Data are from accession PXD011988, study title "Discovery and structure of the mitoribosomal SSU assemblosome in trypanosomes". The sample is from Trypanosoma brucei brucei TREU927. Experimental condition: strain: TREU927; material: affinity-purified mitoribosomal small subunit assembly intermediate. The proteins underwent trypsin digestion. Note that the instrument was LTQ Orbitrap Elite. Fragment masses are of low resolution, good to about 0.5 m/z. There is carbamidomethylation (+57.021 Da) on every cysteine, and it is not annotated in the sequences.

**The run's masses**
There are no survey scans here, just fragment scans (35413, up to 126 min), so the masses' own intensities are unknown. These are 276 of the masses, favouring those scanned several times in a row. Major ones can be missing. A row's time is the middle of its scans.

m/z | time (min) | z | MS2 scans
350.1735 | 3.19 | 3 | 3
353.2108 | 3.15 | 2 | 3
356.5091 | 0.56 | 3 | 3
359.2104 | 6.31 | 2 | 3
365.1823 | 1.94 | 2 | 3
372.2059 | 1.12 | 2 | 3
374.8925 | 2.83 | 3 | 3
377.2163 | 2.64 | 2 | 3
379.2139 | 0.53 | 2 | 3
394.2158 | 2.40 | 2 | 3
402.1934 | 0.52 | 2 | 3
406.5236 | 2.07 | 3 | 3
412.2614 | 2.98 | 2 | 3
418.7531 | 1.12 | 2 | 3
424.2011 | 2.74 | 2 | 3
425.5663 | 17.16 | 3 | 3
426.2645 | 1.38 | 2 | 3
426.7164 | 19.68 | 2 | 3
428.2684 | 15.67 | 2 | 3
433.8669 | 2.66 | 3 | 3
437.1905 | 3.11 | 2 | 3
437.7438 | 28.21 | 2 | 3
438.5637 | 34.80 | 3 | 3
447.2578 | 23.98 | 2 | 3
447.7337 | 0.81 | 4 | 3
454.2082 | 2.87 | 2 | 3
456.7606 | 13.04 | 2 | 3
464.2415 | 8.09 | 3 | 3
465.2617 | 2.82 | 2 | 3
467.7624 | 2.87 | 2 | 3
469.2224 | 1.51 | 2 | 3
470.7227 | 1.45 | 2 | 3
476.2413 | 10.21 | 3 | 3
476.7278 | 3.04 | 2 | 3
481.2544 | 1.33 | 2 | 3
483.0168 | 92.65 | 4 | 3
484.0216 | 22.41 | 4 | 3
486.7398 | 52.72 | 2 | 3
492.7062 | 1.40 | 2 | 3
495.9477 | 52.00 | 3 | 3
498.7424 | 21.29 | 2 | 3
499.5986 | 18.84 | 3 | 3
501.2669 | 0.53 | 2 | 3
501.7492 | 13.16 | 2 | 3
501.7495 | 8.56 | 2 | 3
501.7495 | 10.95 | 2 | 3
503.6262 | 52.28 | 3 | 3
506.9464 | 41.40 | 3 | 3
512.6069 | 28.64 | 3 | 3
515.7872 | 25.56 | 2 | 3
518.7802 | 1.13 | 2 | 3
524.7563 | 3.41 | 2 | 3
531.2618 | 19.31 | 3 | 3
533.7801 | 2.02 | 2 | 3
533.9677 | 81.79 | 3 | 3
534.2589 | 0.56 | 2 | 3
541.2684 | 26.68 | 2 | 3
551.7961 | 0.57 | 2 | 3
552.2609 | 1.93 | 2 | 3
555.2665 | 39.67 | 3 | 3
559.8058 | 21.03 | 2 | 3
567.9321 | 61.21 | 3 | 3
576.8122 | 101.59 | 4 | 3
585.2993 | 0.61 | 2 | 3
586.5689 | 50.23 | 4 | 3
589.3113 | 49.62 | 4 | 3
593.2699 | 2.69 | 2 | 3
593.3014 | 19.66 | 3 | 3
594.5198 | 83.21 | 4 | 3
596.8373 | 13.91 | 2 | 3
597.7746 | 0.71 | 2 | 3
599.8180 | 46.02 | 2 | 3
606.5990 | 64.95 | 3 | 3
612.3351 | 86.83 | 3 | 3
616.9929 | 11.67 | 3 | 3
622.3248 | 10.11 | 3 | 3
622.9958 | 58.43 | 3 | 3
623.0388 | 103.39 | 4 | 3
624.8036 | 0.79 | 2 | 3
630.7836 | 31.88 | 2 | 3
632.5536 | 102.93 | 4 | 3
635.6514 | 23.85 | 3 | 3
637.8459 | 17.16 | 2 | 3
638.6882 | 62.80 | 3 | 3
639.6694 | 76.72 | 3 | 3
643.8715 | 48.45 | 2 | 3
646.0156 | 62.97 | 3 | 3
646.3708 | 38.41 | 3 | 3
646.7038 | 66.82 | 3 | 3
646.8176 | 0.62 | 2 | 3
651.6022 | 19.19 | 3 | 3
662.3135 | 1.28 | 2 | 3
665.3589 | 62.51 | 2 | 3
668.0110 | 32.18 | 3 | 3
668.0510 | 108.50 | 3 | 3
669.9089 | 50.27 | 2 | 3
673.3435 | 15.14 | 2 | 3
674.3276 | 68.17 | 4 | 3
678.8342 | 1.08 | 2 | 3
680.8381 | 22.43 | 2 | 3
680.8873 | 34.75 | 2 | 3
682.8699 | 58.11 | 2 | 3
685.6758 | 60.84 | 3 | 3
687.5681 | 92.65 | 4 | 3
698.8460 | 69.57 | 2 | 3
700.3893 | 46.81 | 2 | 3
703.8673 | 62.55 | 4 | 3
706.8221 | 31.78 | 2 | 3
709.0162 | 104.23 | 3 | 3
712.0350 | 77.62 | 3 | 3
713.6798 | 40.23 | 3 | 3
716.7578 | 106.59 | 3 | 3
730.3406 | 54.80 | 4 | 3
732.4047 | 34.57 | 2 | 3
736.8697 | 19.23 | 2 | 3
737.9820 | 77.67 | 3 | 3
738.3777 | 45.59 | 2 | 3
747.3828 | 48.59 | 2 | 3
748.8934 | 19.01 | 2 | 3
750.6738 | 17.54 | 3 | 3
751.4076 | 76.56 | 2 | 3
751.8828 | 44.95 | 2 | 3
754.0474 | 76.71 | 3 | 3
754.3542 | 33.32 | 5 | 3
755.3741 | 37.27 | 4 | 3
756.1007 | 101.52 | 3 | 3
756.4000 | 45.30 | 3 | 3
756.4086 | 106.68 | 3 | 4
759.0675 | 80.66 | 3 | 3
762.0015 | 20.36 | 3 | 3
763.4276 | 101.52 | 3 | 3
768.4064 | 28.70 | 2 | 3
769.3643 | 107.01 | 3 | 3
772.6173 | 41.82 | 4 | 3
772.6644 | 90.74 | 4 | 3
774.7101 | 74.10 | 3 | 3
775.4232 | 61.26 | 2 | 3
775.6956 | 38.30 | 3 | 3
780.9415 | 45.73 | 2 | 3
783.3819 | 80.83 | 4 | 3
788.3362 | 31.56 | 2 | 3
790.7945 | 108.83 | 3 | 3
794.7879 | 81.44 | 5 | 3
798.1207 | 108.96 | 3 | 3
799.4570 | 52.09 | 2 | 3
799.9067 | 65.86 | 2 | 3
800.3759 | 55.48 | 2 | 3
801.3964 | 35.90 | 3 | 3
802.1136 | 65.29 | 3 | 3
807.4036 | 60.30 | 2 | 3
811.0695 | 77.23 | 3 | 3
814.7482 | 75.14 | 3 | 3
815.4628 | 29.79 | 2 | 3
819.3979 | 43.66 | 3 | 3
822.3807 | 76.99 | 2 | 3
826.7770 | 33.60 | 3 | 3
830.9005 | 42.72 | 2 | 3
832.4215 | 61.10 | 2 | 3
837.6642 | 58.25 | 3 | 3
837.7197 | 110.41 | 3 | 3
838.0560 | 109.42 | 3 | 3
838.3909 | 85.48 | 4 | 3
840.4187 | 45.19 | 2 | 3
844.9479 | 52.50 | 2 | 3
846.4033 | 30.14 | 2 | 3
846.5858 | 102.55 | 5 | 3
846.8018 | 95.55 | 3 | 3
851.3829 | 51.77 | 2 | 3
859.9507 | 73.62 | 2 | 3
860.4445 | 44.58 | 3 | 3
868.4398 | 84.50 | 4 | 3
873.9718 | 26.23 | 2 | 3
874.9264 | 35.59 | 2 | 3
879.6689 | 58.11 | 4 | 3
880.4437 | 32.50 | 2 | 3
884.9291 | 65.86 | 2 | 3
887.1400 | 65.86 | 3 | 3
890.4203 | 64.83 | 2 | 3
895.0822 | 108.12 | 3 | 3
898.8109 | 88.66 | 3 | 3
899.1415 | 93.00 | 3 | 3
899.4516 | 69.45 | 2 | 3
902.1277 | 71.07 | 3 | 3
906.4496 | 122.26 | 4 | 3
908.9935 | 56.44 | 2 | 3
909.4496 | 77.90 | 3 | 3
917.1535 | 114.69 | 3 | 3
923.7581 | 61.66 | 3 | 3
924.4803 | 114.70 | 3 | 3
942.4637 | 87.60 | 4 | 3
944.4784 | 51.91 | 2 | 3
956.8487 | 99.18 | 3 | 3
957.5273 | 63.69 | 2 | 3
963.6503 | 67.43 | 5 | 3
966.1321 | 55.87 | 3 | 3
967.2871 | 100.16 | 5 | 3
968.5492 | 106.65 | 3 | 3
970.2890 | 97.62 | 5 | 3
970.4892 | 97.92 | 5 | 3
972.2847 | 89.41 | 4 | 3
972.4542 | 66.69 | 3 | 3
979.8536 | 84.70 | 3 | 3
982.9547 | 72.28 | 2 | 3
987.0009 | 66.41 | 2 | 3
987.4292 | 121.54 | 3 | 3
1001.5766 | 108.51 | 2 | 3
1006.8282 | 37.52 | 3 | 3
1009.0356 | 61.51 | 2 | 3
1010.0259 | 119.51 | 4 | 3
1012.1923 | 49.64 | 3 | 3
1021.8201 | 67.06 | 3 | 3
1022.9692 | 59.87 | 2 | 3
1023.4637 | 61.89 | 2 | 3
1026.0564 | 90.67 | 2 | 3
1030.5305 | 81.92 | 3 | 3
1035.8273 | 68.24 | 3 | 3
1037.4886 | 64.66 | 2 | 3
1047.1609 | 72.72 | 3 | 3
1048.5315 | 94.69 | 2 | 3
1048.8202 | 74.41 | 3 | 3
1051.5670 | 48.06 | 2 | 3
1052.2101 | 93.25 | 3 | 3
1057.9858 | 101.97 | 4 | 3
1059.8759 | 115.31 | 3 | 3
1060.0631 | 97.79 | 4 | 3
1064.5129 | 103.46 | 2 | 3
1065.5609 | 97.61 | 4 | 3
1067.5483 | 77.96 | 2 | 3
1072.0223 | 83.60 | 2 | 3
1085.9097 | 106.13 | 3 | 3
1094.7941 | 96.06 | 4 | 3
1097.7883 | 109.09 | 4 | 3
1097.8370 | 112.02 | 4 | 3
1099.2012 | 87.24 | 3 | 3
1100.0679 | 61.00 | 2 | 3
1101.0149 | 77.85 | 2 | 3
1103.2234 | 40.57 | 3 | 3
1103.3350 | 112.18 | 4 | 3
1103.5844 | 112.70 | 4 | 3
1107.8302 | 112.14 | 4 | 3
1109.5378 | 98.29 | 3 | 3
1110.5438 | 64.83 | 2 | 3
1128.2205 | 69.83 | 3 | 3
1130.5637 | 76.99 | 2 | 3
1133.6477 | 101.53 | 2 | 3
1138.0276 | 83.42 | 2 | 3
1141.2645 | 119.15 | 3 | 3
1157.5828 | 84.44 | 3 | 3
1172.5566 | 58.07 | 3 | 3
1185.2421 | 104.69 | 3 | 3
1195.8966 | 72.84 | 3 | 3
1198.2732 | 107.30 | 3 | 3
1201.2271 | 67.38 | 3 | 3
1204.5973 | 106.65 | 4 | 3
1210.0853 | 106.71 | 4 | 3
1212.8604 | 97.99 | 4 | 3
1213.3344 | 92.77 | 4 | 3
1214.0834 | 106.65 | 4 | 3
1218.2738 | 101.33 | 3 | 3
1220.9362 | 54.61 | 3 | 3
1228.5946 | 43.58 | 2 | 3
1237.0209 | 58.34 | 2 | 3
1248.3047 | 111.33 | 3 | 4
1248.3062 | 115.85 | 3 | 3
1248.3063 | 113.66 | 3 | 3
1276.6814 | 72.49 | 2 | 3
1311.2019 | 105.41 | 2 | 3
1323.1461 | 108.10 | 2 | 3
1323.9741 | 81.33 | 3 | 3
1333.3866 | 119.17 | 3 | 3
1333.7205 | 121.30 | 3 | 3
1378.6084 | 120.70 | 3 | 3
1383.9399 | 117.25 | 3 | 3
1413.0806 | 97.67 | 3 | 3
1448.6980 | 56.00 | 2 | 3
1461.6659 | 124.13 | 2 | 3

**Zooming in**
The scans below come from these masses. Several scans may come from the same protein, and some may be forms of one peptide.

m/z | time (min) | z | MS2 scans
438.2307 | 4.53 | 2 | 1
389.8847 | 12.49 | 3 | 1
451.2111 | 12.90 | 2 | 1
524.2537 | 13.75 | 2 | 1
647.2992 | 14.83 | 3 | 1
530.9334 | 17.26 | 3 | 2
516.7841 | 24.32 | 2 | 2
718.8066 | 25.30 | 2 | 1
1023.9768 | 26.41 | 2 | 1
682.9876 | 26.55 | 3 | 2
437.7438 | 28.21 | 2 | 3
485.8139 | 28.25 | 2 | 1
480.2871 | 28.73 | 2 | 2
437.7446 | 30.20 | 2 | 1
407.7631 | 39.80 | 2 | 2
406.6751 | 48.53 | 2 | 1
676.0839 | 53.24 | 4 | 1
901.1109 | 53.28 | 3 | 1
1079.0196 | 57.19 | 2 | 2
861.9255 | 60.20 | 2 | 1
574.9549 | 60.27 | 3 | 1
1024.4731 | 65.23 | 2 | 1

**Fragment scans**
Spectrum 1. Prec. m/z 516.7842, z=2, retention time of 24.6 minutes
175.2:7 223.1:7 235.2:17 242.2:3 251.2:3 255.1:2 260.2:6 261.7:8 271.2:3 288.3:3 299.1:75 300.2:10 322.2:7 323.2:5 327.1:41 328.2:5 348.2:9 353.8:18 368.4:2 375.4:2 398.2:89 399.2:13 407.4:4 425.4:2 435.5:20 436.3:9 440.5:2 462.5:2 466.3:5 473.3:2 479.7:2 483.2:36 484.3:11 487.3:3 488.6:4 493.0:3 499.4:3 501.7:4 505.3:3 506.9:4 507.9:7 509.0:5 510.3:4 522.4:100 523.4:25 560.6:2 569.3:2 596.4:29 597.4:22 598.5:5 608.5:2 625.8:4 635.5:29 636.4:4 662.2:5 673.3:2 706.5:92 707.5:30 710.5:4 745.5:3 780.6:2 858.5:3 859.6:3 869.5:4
Marked peaks:
175.2 → y1
288.3 → y2
425.4 → y3
522.4 → y4
635.5 → y5
706.5 → y6
353.8 → y6(2+)
869.5 → y7
435.5 → y7(2+)
327.1 → b2
398.2 → b3
608.5 → b5
745.5 → b6
858.5 → b7
505.3 → y4-17
299.1 → a2
399.2 → b3+i
523.4 → y4+i
636.4 → y5+i
707.5 → y6+i
Potential peptides: {"YYALPHLR": "high"}
Protein: Uncharacterized protein (Tb11.01.7140, Q381N5)

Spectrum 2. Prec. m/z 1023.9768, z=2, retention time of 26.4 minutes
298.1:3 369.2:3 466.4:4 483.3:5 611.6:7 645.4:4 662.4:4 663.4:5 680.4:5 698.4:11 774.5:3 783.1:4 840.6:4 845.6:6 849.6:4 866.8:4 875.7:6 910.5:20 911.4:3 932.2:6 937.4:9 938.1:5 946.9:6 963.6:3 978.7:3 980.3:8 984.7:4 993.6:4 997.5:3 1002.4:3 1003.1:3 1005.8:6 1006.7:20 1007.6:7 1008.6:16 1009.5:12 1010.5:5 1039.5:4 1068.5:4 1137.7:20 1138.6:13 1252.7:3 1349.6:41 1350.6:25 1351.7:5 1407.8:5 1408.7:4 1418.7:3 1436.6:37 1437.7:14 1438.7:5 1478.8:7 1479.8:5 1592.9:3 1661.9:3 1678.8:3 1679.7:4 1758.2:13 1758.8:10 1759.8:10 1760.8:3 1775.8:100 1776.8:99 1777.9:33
Marked peaks:
845.6 → y7
1008.6 → y8
1137.7 → y9
1252.7 → y10
1349.6 → y11
1436.6 → y12
783.1 → y13(2+)
1678.8 → y14
875.7 → y15(2+)
932.2 → y16(2+)
298.1 → b3
483.3 → b5
611.6 → b6
698.4 → b7
910.5 → b9
1039.5 → b10
1775.8 → b16
937.4 → b17(2+)
1418.7 → y12-18
1661.9 → y14-17
466.4 → b5-17
680.4 → b7-18
1758.8 → b16-17
911.4 → b9+i
1009.5 → y8+i
1138.6 → y9+i
1350.6 → y11+i
1437.7 → y12+i
1679.7 → y14+i
1759.8 → b16-17+i
1776.8 → b16+i
Potential peptides: {"SPLANKSPDEYGNTWDPR": "high"}
Protein: Uncharacterized protein (Tb11.01.7140, Q381N5)

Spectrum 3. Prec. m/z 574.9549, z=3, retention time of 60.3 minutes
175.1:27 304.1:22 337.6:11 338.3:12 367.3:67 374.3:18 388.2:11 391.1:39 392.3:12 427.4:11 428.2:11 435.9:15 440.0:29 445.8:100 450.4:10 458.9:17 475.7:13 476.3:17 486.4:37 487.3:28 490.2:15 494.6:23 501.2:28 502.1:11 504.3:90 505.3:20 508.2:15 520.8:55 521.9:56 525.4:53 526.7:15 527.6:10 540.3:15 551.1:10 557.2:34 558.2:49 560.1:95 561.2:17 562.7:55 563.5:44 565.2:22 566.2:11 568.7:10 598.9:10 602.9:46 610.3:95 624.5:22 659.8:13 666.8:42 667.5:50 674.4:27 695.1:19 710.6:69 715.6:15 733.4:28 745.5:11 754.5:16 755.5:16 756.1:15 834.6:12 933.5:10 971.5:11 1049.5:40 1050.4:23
Marked peaks:
175.1 → y1
304.1 → y2
391.1 → y3
504.3 → y4
674.4 → y6
560.1 → y10(2+)
624.5 → y11(2+)
754.5 → y13(2+)
476.3 → b4
490.2 → b8(2+)
1049.5 → b9
525.4 → b9(2+)
610.3 → b11(2+)
666.8 → b12(2+)
710.6 → b13(2+)
745.5 → y7 or y13-18(2+)
392.3 → y3+i
505.3 → y4+i
1050.4 → b9+i
Potential peptides: {"TNFLQQDMAVALSER": "high"}
Protein: RNA-editing substrate-binding complex 6 protein domain-containing protein (Tb05.26K5.120, Q57ZX7)

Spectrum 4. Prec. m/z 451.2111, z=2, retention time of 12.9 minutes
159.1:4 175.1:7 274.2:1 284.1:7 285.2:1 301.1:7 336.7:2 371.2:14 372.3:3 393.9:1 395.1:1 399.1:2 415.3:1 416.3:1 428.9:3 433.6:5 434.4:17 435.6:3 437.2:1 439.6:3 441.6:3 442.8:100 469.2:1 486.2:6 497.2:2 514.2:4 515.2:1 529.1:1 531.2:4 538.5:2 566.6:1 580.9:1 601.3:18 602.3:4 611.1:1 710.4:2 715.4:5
Marked peaks:
175.1 → y1
274.2 → y2
371.2 → y3
486.2 → y4
601.3 → y5
715.4 → y6
301.1 → b2
531.2 → b4
284.1 → b2-17
399.1 → b3-17
514.2 → b4-17
372.3 → y3+i
515.2 → b4-17+i
602.3 → y5+i
Potential peptides: {"WNDDPVR": "high"}
Protein: Uncharacterized protein (Tb11.01.7140, Q381N5)

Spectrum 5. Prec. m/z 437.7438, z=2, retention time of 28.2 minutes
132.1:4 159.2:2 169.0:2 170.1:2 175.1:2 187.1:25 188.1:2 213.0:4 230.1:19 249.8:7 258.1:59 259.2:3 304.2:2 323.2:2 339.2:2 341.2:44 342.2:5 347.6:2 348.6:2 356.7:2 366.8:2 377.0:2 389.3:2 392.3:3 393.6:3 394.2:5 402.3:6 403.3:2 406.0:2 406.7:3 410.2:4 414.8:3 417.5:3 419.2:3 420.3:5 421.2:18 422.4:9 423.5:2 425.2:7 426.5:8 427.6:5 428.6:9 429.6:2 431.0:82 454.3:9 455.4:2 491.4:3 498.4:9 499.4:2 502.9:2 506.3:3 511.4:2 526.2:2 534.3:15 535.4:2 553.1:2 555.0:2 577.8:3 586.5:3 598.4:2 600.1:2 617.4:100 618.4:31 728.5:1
Marked peaks:
341.2 → y3
454.3 → y4
617.4 → y5
258.1 → b2
421.2 → b3
534.3 → b4
230.1 → a2
506.3 → a4
428.6 → parent-18(2+)
159.2 → immonium W
455.4 → y4+i
535.4 → b4+i
618.4 → y5+i
Potential peptides: {"AWYLPPK": "high"}
Protein: Uncharacterized protein (Tb11.01.7140, Q381N5)

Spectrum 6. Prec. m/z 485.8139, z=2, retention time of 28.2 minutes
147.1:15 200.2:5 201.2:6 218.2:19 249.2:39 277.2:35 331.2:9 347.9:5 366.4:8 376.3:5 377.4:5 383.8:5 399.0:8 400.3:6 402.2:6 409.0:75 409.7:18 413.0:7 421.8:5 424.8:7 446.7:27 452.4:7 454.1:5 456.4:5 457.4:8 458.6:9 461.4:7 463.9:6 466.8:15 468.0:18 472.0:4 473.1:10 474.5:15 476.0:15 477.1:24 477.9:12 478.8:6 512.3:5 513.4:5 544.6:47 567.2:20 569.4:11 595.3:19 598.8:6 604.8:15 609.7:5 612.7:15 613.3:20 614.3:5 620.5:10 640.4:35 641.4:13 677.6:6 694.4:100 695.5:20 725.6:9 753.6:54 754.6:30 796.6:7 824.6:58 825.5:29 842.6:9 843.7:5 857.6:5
Marked peaks:
147.1 → y1
218.2 → y2
331.2 → y3
402.2 → y4
569.4 → b4
640.4 → b5
753.6 → b6
824.6 → b7
200.2 → y2-18
201.2 → y2-17
366.4 → b3-17
477.1 → parent-18(2+)
641.4 → b5+i
754.6 → b6+i
825.5 → b7+i
Potential peptides: {"RLLWALAK": "fairly high"}
Protein: RNA-editing substrate-binding complex 6 protein domain-containing protein (Tb05.26K5.120, Q57ZX7)

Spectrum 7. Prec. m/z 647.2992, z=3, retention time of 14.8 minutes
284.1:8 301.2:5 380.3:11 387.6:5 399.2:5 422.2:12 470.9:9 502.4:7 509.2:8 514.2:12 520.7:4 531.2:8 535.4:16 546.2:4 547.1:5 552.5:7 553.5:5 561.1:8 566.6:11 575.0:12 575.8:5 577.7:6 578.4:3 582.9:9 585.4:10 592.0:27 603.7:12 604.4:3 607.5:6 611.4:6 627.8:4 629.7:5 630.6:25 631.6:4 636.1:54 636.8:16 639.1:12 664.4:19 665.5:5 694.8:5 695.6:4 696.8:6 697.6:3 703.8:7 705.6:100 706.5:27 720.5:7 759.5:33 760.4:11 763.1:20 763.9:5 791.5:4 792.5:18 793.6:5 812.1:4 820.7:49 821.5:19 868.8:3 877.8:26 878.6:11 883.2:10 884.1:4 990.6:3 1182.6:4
Marked peaks:
422.2 → y3
535.4 → y4
664.4 → y5
792.5 → y6
607.5 → y9(2+)
705.6 → y11(2+)
470.9 → y11(3+)
763.1 → y12(2+)
820.7 → y13(2+)
877.8 → y14(2+)
585.4 → y14(3+)
301.2 → b2
531.2 → b4
575.0 → b9(2+)
639.1 → b10(2+)
759.5 → b12(2+)
399.2 → b3-17
514.2 → b4-17
665.5 → y5+i
793.6 → y6+i
Potential peptides: {"WNDDPVRQHQELSCR": "high"}
Protein: Uncharacterized protein (Tb11.01.7140, Q381N5)

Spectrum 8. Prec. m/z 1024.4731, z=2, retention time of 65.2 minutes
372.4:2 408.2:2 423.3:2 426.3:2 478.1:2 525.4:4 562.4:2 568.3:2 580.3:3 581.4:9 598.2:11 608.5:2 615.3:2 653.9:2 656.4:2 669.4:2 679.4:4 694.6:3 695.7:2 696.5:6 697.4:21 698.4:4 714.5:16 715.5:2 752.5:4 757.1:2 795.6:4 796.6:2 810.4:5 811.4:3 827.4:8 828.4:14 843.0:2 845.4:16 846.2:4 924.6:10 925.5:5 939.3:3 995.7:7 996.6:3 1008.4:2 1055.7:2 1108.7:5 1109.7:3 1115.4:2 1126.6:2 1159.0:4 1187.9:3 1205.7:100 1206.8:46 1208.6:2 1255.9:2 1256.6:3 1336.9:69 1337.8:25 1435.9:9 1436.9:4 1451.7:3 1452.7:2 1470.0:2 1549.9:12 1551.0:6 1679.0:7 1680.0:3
Marked peaks:
845.4 → y7
1679.0 → y14
795.6 → b8
656.4 → y5-18
827.4 → y7-18
828.4 → y7-17
796.6 → b8+i
846.2 → y7+i
1680.0 → y14+i
Potential peptides: {"SPLANKSPDEYGNTWDPR with an M+1 precursor": "very low", "SPLAN(deam)KSPDEYGNTWDPR": "very low"}
Protein: Uncharacterized protein (Tb11.01.7140, Q381N5), if the peptide is right

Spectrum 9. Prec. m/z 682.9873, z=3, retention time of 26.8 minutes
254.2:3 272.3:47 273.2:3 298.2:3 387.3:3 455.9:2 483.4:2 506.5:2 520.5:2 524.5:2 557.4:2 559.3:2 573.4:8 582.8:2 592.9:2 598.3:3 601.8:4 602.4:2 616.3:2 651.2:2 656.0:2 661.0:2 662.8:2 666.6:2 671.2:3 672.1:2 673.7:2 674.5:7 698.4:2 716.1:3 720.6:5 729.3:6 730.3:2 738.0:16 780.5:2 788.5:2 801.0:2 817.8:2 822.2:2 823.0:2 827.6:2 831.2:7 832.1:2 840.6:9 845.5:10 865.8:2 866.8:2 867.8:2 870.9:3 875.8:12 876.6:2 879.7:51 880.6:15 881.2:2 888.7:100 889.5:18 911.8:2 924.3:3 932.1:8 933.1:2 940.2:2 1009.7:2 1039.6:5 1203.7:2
The same neutral mass as scan 2, in a different charge state and at about the same time. The peaks in common include scan 2's b3, b5, b10, y7, y15(2+) and y16(2+).
Marked peaks:
272.3 → y2
387.3 → y3
573.4 → y4
674.5 → y5
845.5 → y7
875.8 → y15(2+)
932.1 → y16(2+)
298.2 → b3
483.4 → b5
1039.6 → b10
738.0 → b14(2+)
888.7 → b16(2+)
254.2 → y2-18
592.9 → b11-18(2+)
879.7 → b16-18(2+)
Potential peptides: {"SPLANKSPDEYGNTWDPR": "high"}
Protein: Uncharacterized protein (Tb11.01.7140, Q381N5)

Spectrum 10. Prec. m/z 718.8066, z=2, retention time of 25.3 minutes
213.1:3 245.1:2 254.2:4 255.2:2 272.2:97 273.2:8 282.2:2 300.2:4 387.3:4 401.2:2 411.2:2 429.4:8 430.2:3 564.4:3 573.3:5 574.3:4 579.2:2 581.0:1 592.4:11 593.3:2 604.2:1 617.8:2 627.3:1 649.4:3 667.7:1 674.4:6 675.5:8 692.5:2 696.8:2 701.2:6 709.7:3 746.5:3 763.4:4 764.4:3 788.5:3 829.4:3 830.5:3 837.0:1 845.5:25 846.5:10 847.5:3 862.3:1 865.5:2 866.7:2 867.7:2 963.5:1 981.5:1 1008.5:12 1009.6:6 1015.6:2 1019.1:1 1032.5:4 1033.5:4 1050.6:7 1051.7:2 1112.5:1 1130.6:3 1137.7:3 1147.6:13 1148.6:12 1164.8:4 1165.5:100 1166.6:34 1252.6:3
Against scan 2, the neutral mass is about 610.34 Da lighter. Shared peaks include that scan's y7, y8, y9 and y10. Moved by the same mass: scan 2's b9 to 300.2 (b3 here), b10 to 429.4 (b4 here), b16 to 1165.5 (b10 here).
Marked peaks:
387.3 → y3
573.3 → y4
674.4 → y5
788.5 → y6
845.5 → y7
1008.5 → y8
1137.7 → y9
1252.6 → y10
675.5 → y11(2+)
300.2 → b3
429.4 → b4
592.4 → b5
649.4 → b6
763.4 → b7
1050.6 → b9
1165.5 → b10
254.2 → y2-18
282.2 → b3-18
411.2 → b4-18
1032.5 → b9-18
1147.6 → b10-18
564.4 → a5
272.2 → a3 or y2
430.2 → b4+i
593.3 → b5+i
846.5 → y7+i
1009.6 → y8+i
1051.7 → b9+i
1148.6 → b10-18+i
1166.6 → b10+i
Potential peptides: {"SPDEYGNTWDPR": "high"}
Protein: Uncharacterized protein (Tb11.01.7140, Q381N5)

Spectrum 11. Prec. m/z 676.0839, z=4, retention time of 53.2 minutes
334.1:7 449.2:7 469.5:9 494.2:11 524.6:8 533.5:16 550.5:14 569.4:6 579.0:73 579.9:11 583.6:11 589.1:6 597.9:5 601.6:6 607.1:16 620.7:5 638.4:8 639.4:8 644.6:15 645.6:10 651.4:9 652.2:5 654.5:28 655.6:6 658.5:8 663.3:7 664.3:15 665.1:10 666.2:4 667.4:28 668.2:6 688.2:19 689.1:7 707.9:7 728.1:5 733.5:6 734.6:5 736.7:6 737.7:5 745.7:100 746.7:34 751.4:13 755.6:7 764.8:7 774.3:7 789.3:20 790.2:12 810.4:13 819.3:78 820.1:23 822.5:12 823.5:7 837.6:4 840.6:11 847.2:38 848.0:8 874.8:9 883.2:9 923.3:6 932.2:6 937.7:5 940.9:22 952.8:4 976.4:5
Marked peaks:
550.5 → y10(2+)
579.0 → y11(2+)
688.2 → y13(2+)
745.7 → y14(2+)
819.3 → y15(2+)
883.2 → y16(2+)
940.9 → y17(2+)
638.4 → b7
751.4 → b8
822.5 → b9
937.7 → b10
469.5 → b10(2+)
533.5 → b11(2+)
607.1 → b12(2+)
664.3 → b13(2+)
823.5 → b9+i
Potential peptides: {"LASHAASIADQFDAM(ox)GLVNTAHAFAR": "high"}
Protein: RNA-editing substrate-binding complex 6 protein domain-containing protein (Tb05.26K5.120, Q57ZX7)

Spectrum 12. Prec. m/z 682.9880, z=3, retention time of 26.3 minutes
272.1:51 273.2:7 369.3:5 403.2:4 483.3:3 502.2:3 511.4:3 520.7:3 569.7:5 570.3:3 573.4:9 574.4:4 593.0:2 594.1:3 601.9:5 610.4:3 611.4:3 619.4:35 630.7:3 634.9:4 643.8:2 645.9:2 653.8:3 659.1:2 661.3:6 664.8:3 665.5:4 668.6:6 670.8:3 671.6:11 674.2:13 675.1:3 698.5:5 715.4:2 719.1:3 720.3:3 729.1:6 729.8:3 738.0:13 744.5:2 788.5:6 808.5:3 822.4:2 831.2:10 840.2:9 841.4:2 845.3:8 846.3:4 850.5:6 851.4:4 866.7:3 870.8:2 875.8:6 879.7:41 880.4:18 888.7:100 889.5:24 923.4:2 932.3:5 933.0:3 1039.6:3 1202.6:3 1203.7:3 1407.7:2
The same precursor as scan 9. The peaks in common include that scan's b5, b10, b14(2+), b16(2+), y2, y4, y5 and y7.
Marked peaks:
272.1 → y2
573.4 → y4
674.2 → y5
788.5 → y6
845.3 → y7
840.2 → y14(2+)
483.3 → b5
698.5 → b7
1039.6 → b10
1202.6 → b11
601.9 → b11(2+)
738.0 → b14(2+)
888.7 → b16(2+)
879.7 → b16-18(2+)
831.2 → b15(2+) or y14-18(2+)
574.4 → y4+i
675.1 → y5+i
846.3 → y7+i
1203.7 → b11+i
Potential peptides: {"SPLANKSPDEYGNTWDPR": "high"}
Protein: Uncharacterized protein (Tb11.01.7140, Q381N5)

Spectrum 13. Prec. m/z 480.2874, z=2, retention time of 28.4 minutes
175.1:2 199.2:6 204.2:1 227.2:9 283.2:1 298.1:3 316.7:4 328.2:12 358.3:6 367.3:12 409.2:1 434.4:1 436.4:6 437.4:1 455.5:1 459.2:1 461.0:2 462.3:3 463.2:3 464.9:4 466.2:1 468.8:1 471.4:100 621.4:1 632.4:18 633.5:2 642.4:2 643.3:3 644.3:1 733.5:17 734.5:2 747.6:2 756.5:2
Marked peaks:
436.4 → y3
632.4 → y5
316.7 → y5(2+)
733.5 → y6
367.3 → y6(2+)
227.2 → b2
328.2 → b3
358.3 → y6-18(2+)
199.2 → a2
471.4 → parent-18(2+)
437.4 → y3+i
633.5 → y5+i
734.5 → y6+i
Potential peptides: {"ILTPVFNR": "fairly high"}
Protein: RNA-editing substrate-binding complex 6 protein domain-containing protein (Tb05.26K5.120, Q57ZX7)

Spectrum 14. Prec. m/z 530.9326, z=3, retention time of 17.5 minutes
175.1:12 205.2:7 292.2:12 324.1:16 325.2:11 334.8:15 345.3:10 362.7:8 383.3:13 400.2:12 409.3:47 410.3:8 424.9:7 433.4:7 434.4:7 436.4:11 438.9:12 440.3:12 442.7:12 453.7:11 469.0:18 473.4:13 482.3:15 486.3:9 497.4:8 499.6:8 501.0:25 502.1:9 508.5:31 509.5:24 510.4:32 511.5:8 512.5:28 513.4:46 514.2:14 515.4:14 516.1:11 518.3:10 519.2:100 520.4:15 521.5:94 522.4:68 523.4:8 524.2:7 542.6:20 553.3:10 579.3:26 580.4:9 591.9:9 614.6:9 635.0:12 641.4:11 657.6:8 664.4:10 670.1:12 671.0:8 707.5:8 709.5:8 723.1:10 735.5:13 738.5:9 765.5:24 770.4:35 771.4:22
Marked peaks:
175.1 → y1
409.3 → y3
205.2 → y3(2+)
508.5 → y4
579.3 → y5
707.5 → y6
635.0 → y11(2+)
442.7 → b8(2+)
542.6 → b10(2+)
591.9 → b11(2+)
410.3 → y3+i
580.4 → y5+i
Potential peptides: {"NHAGFEDLQAVPHR": "high"}
Protein: Oxidoreductase (Tb11.01.5760, Q382C0)

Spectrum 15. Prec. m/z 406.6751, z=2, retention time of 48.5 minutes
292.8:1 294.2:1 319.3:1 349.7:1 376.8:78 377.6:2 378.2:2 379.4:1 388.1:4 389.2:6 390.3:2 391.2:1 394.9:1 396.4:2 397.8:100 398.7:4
Marked peaks: no assignments
Potential peptides: unidentified

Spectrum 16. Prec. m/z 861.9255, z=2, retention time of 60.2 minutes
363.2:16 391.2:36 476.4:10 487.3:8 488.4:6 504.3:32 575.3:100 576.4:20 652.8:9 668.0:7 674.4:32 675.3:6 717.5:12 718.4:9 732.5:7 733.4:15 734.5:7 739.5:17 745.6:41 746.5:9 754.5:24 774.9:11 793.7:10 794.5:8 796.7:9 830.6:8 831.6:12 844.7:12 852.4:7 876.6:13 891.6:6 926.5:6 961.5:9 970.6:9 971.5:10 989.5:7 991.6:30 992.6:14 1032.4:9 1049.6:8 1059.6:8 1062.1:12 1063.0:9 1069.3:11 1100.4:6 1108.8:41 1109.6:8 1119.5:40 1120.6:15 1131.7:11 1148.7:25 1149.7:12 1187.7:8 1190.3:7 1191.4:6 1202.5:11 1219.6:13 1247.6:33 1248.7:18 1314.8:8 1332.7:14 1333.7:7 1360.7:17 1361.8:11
Same neutral mass as scan 3, at another charge and at about the same time. Shared peaks include that scan's b4, b9, y3, y4, y6 and y13(2+).
Marked peaks:
391.2 → y3
504.3 → y4
575.3 → y5
674.4 → y6
745.6 → y7
876.6 → y8
991.6 → y9
1119.5 → y10
1247.6 → y11
1360.7 → y12
754.5 → y13(2+)
363.2 → b3
476.4 → b4
732.5 → b6
1049.6 → b9
1148.7 → b10
1219.6 → b11
1332.7 → b12
961.5 → b8-17
1032.4 → b9-17
1202.5 → b11-17
675.3 → y6+i
746.5 → y7+i
992.6 → y9+i
1120.6 → y10+i
1149.7 → b10+i
1248.7 → y11+i
1333.7 → b12+i
1361.8 → y12+i
Potential peptides: {"TNFLQQDMAVALSER": "high"}
Protein: RNA-editing substrate-binding complex 6 protein domain-containing protein (Tb05.26K5.120, Q57ZX7)

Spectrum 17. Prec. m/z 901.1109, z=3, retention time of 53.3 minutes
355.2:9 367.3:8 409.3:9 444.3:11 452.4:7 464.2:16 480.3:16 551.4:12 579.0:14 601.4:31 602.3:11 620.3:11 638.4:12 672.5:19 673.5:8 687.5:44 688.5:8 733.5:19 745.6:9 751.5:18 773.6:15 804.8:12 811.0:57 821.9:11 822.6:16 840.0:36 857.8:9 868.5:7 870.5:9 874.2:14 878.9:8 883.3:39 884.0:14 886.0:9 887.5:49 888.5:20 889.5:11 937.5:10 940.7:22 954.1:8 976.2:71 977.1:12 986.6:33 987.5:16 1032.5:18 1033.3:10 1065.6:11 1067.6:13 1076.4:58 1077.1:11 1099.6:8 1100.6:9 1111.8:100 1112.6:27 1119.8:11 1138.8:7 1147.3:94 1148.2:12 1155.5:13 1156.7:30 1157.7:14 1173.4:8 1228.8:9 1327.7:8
The same neutral mass as scan 11, at another charge and at about the same time. The peaks in common include that scan's b7, b8, b9, b10, y11(2+), y14(2+), y16(2+) and y17(2+).
Marked peaks:
464.2 → y4
601.4 → y5
672.5 → y6
887.5 → y8
444.3 → y8(2+)
986.6 → y9
1099.6 → y10
1156.7 → y11
579.0 → y11(2+)
745.6 → y14(2+)
883.3 → y16(2+)
940.7 → y17(2+)
976.2 → y18(2+)
1032.5 → y19(2+)
1076.4 → y20(2+)
1111.8 → y21(2+)
1147.3 → y22(2+)
811.0 → y23(3+)
840.0 → y24(3+)
409.3 → b4
480.3 → b5
551.4 → b6
638.4 → b7
751.5 → b8
822.6 → b9
937.5 → b10
1065.6 → b11
1327.7 → b13
1119.8 → b22(2+)
1228.8 → b24(2+)
870.5 → y8-17
733.5 → b8-18
367.3 → b8-18(2+)
452.4 → a5
773.6 → y7 or b15(2+)
602.3 → y5+i
673.5 → y6+i
888.5 → y8+i
987.5 → y9+i
1157.7 → y11+i
Potential peptides: {"LASHAASIADQFDAM(ox)GLVNTAHAFAR": "high"}
Protein: RNA-editing substrate-binding complex 6 protein domain-containing protein (Tb05.26K5.120, Q57ZX7)

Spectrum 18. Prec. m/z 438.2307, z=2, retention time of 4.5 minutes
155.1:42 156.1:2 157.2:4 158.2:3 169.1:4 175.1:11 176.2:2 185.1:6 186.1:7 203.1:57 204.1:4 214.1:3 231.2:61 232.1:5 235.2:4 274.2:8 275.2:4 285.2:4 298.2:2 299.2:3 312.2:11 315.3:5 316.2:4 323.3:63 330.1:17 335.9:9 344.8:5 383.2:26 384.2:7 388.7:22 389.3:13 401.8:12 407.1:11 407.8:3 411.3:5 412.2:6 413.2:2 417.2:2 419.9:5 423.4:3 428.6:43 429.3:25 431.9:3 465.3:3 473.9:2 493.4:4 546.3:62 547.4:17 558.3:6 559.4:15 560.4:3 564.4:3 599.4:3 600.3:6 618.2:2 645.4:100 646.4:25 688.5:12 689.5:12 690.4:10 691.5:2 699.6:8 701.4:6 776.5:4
Marked peaks:
175.1 → y1
383.2 → y3
546.3 → y4
645.4 → y5
323.3 → y5(2+)
776.5 → y6
388.7 → y6(2+)
231.2 → b2
330.1 → b3
493.4 → b4
564.4 → b5
701.4 → b6
157.2 → y1-18
203.1 → a2
465.3 → a4
312.2 → y2 or b3-18
429.3 → parent-18(2+)
384.2 → y3+i
547.4 → y4+i
646.4 → y5+i
Potential peptides: {"VMVYAHR": "high"}
Protein: Uncharacterized protein (Tb11.01.7140, Q381N5)

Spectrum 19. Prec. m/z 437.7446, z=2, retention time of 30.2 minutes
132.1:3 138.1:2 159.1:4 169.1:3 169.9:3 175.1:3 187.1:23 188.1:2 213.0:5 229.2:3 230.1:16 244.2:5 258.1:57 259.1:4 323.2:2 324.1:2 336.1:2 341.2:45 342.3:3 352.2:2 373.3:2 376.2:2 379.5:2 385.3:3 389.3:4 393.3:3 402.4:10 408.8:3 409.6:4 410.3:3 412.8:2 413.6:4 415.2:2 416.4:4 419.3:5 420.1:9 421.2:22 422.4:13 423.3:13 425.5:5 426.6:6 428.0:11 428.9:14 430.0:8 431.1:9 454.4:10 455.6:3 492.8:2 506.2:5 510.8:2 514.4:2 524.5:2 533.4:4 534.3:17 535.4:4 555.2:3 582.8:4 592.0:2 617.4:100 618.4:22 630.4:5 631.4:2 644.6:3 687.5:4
Same precursor as scan 5, but 2 min later. Recurring here: that scan's b2, b3, b4, y3, y4 and y5.
Marked peaks:
244.2 → y2
341.2 → y3
454.4 → y4
617.4 → y5
402.4 → y6(2+)
258.1 → b2
421.2 → b3
534.3 → b4
323.2 → y3-18
230.1 → a2
393.3 → a3
428.9 → parent-18(2+)
159.1 → immonium W
455.6 → y4+i
535.4 → b4+i
618.4 → y5+i
Potential peptides: {"AWYLPPK": "high"}
Protein: Uncharacterized protein (Tb11.01.7140, Q381N5)

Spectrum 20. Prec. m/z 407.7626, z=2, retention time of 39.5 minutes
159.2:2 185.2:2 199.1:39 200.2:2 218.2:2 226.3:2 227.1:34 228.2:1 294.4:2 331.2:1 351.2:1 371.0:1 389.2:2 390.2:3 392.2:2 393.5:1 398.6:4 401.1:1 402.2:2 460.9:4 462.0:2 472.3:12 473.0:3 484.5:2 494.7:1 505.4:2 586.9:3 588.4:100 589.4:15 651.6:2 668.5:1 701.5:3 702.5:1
Marked peaks:
402.2 → y4
588.4 → y5
701.5 → y6
227.1 → b2
484.5 → b4
199.1 → a2
589.4 → y5+i
702.5 → y6+i
Potential peptides: {"LLWALAK": "high"}
Protein: RNA-editing substrate-binding complex 6 protein domain-containing protein (Tb05.26K5.120, Q57ZX7)

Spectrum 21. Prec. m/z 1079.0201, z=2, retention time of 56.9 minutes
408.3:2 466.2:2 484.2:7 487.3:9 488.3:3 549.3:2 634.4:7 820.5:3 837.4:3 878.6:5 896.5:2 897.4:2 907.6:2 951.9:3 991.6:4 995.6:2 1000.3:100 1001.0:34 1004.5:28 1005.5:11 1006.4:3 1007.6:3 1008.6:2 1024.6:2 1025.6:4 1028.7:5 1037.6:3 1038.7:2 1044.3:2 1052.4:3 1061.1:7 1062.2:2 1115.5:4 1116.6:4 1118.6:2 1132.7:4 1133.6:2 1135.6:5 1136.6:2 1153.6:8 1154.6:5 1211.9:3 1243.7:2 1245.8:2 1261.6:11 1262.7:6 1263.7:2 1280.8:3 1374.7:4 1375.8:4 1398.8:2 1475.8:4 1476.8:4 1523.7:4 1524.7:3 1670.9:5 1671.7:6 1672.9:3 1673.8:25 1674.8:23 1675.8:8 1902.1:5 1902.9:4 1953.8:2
Marked peaks:
487.3 → y4
634.4 → y5
820.5 → y7
1004.5 → y9
1132.7 → y10
1261.6 → y11
1374.7 → y12
1475.8 → y13
1673.8 → y15
837.4 → y15(2+)
1000.3 → y18(2+)
1028.7 → y19(2+)
484.2 → b5
896.5 → b9
1025.6 → b10
1153.6 → b11
1523.7 → b15
1670.9 → b16
1953.8 → b18
1115.5 → y10-17
1243.7 → y11-18
466.2 → b5-18
878.6 → b9-18
1135.6 → b11-18
488.3 → y4+i
1005.5 → y9+i
1133.6 → y10+i
1154.6 → b11+i
1262.7 → y11+i
1476.8 → y13+i
1524.7 → b15+i
1671.7 → b16+i
1674.8 → y15+i
Potential peptides: {"TGPPMPTTLEQPSGEFPWGK": "high"}
Protein: Uncharacterized protein (Tb11.01.7140, Q381N5)

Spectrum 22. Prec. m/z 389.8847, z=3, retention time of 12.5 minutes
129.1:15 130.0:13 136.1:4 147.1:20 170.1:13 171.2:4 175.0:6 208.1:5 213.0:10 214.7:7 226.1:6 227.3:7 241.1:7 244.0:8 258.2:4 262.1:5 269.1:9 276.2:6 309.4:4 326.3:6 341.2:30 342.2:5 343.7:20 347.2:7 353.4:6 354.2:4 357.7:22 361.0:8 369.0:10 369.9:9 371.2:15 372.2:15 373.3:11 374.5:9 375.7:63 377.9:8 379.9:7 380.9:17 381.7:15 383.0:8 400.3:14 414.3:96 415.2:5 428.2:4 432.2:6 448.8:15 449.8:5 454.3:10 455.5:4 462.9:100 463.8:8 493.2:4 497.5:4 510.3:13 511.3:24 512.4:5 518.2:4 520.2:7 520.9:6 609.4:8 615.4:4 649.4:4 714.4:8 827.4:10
Relative to scan 19, this peptide measures about 293.16 Da heavier. Recurring here: scan 19's y2, y3 and y4. Moved by the same mass: that scan's b3 to 714.4 (b5 here), b4 to 827.4 (b6 here).
Marked peaks:
147.1 → y1
244.0 → y2
341.2 → y3
454.3 → y4
309.4 → y5(2+)
714.4 → b5
357.7 → b5(2+)
827.4 → b6
414.3 → b6(2+)
462.9 → b7(2+)
511.3 → b8(2+)
129.1 → y1-18
226.1 → y2-18
347.2 → b3-18
136.1 → immonium Y
455.5 → y4+i
Potential peptides: {"HRAWYLPPK": "high"}
Protein: Uncharacterized protein (Tb11.01.7140, Q381N5)

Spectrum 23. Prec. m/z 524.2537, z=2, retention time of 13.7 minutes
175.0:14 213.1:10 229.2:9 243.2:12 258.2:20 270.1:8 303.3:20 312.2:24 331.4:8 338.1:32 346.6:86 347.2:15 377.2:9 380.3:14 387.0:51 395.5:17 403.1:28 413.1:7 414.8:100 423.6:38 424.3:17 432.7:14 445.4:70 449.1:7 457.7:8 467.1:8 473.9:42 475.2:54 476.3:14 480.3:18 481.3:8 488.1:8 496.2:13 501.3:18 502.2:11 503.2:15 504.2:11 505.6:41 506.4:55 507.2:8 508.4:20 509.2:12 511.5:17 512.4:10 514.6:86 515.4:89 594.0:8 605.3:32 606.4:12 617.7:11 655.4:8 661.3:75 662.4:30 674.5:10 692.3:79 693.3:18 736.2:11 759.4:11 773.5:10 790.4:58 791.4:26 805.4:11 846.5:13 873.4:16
Marked peaks:
175.0 → y1
312.2 → y2
475.2 → y3
661.3 → y4
331.4 → y4(2+)
790.4 → y5
445.4 → y6(2+)
473.9 → y7(2+)
258.2 → b3
873.4 → b7
515.4 → parent-18(2+)
476.3 → y3+i
662.4 → y4+i
791.4 → y5+i
Potential peptides: {"TGVEWYHR": "high"}
Protein: Uncharacterized protein (Tb11.01.7140, Q381N5)

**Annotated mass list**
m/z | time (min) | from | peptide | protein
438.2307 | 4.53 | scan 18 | VMVYAHR | Uncharacterized protein (Q381N5)
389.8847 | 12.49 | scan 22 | HRAWYLPPK | Uncharacterized protein (Q381N5)
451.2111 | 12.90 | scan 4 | WNDDPVR | Uncharacterized protein (Q381N5)
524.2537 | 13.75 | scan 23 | TGVEWYHR | Uncharacterized protein (Q381N5)
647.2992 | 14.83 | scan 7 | WNDDPVRQHQELSCR | Uncharacterized protein (Q381N5)
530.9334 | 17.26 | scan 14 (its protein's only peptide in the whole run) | NHAGFEDLQAVPHR | Oxidoreductase (Q382C0) (rests on one peptide)
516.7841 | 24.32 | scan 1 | YYALPHLR | Uncharacterized protein (Q381N5)
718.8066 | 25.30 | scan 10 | SPDEYGNTWDPR | Uncharacterized protein (Q381N5)
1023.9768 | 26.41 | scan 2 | SPLANKSPDEYGNTWDPR | Uncharacterized protein (Q381N5)
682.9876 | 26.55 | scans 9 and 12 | SPLANKSPDEYGNTWDPR | Uncharacterized protein (Q381N5)
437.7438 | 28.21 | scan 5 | AWYLPPK | Uncharacterized protein (Q381N5)
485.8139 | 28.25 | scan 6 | RLLWALAK | Tb05.26K5.120
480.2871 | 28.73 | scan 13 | ILTPVFNR | Tb05.26K5.120
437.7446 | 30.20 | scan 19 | AWYLPPK | Uncharacterized protein (Q381N5)
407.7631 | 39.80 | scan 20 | LLWALAK | Tb05.26K5.120
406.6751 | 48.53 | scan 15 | unassigned | -
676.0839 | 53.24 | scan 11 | LASHAASIADQFDAM(ox)GLVNTAHAFAR | Tb05.26K5.120
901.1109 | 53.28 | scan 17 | LASHAASIADQFDAM(ox)GLVNTAHAFAR | Tb05.26K5.120
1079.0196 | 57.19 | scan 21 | TGPPMPTTLEQPSGEFPWGK | Uncharacterized protein (Q381N5)
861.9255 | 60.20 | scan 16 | TNFLQQDMAVALSER | Tb05.26K5.120
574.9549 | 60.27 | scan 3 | TNFLQQDMAVALSER | Tb05.26K5.120
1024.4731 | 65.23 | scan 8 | SPLANKSPDEYGNTWDPR with an M+1 precursor (only a guess) | Uncharacterized protein (Q381N5), if the peptide is right

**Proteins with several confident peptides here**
- Scans 1, 2, 4, 5, 7, 9, 10, 12, 18, 19, 21, 22 and 23: 10 peptides of Uncharacterized protein (Tb11.01.7140, Q381N5). These scans cover residues 19-25, 27-35, 41-66, 81-95 and 229-256 of its 283 residues. Scan 8 may belong here too.
- Scans 3, 6, 11, 13, 16, 17 and 20: 5 peptides of RNA-editing substrate-binding complex 6 protein domain-containing protein (Tb05.26K5.120, Q57ZX7). These scans cover residues 393-433, 448-455 and 463-470 of its 516 residues.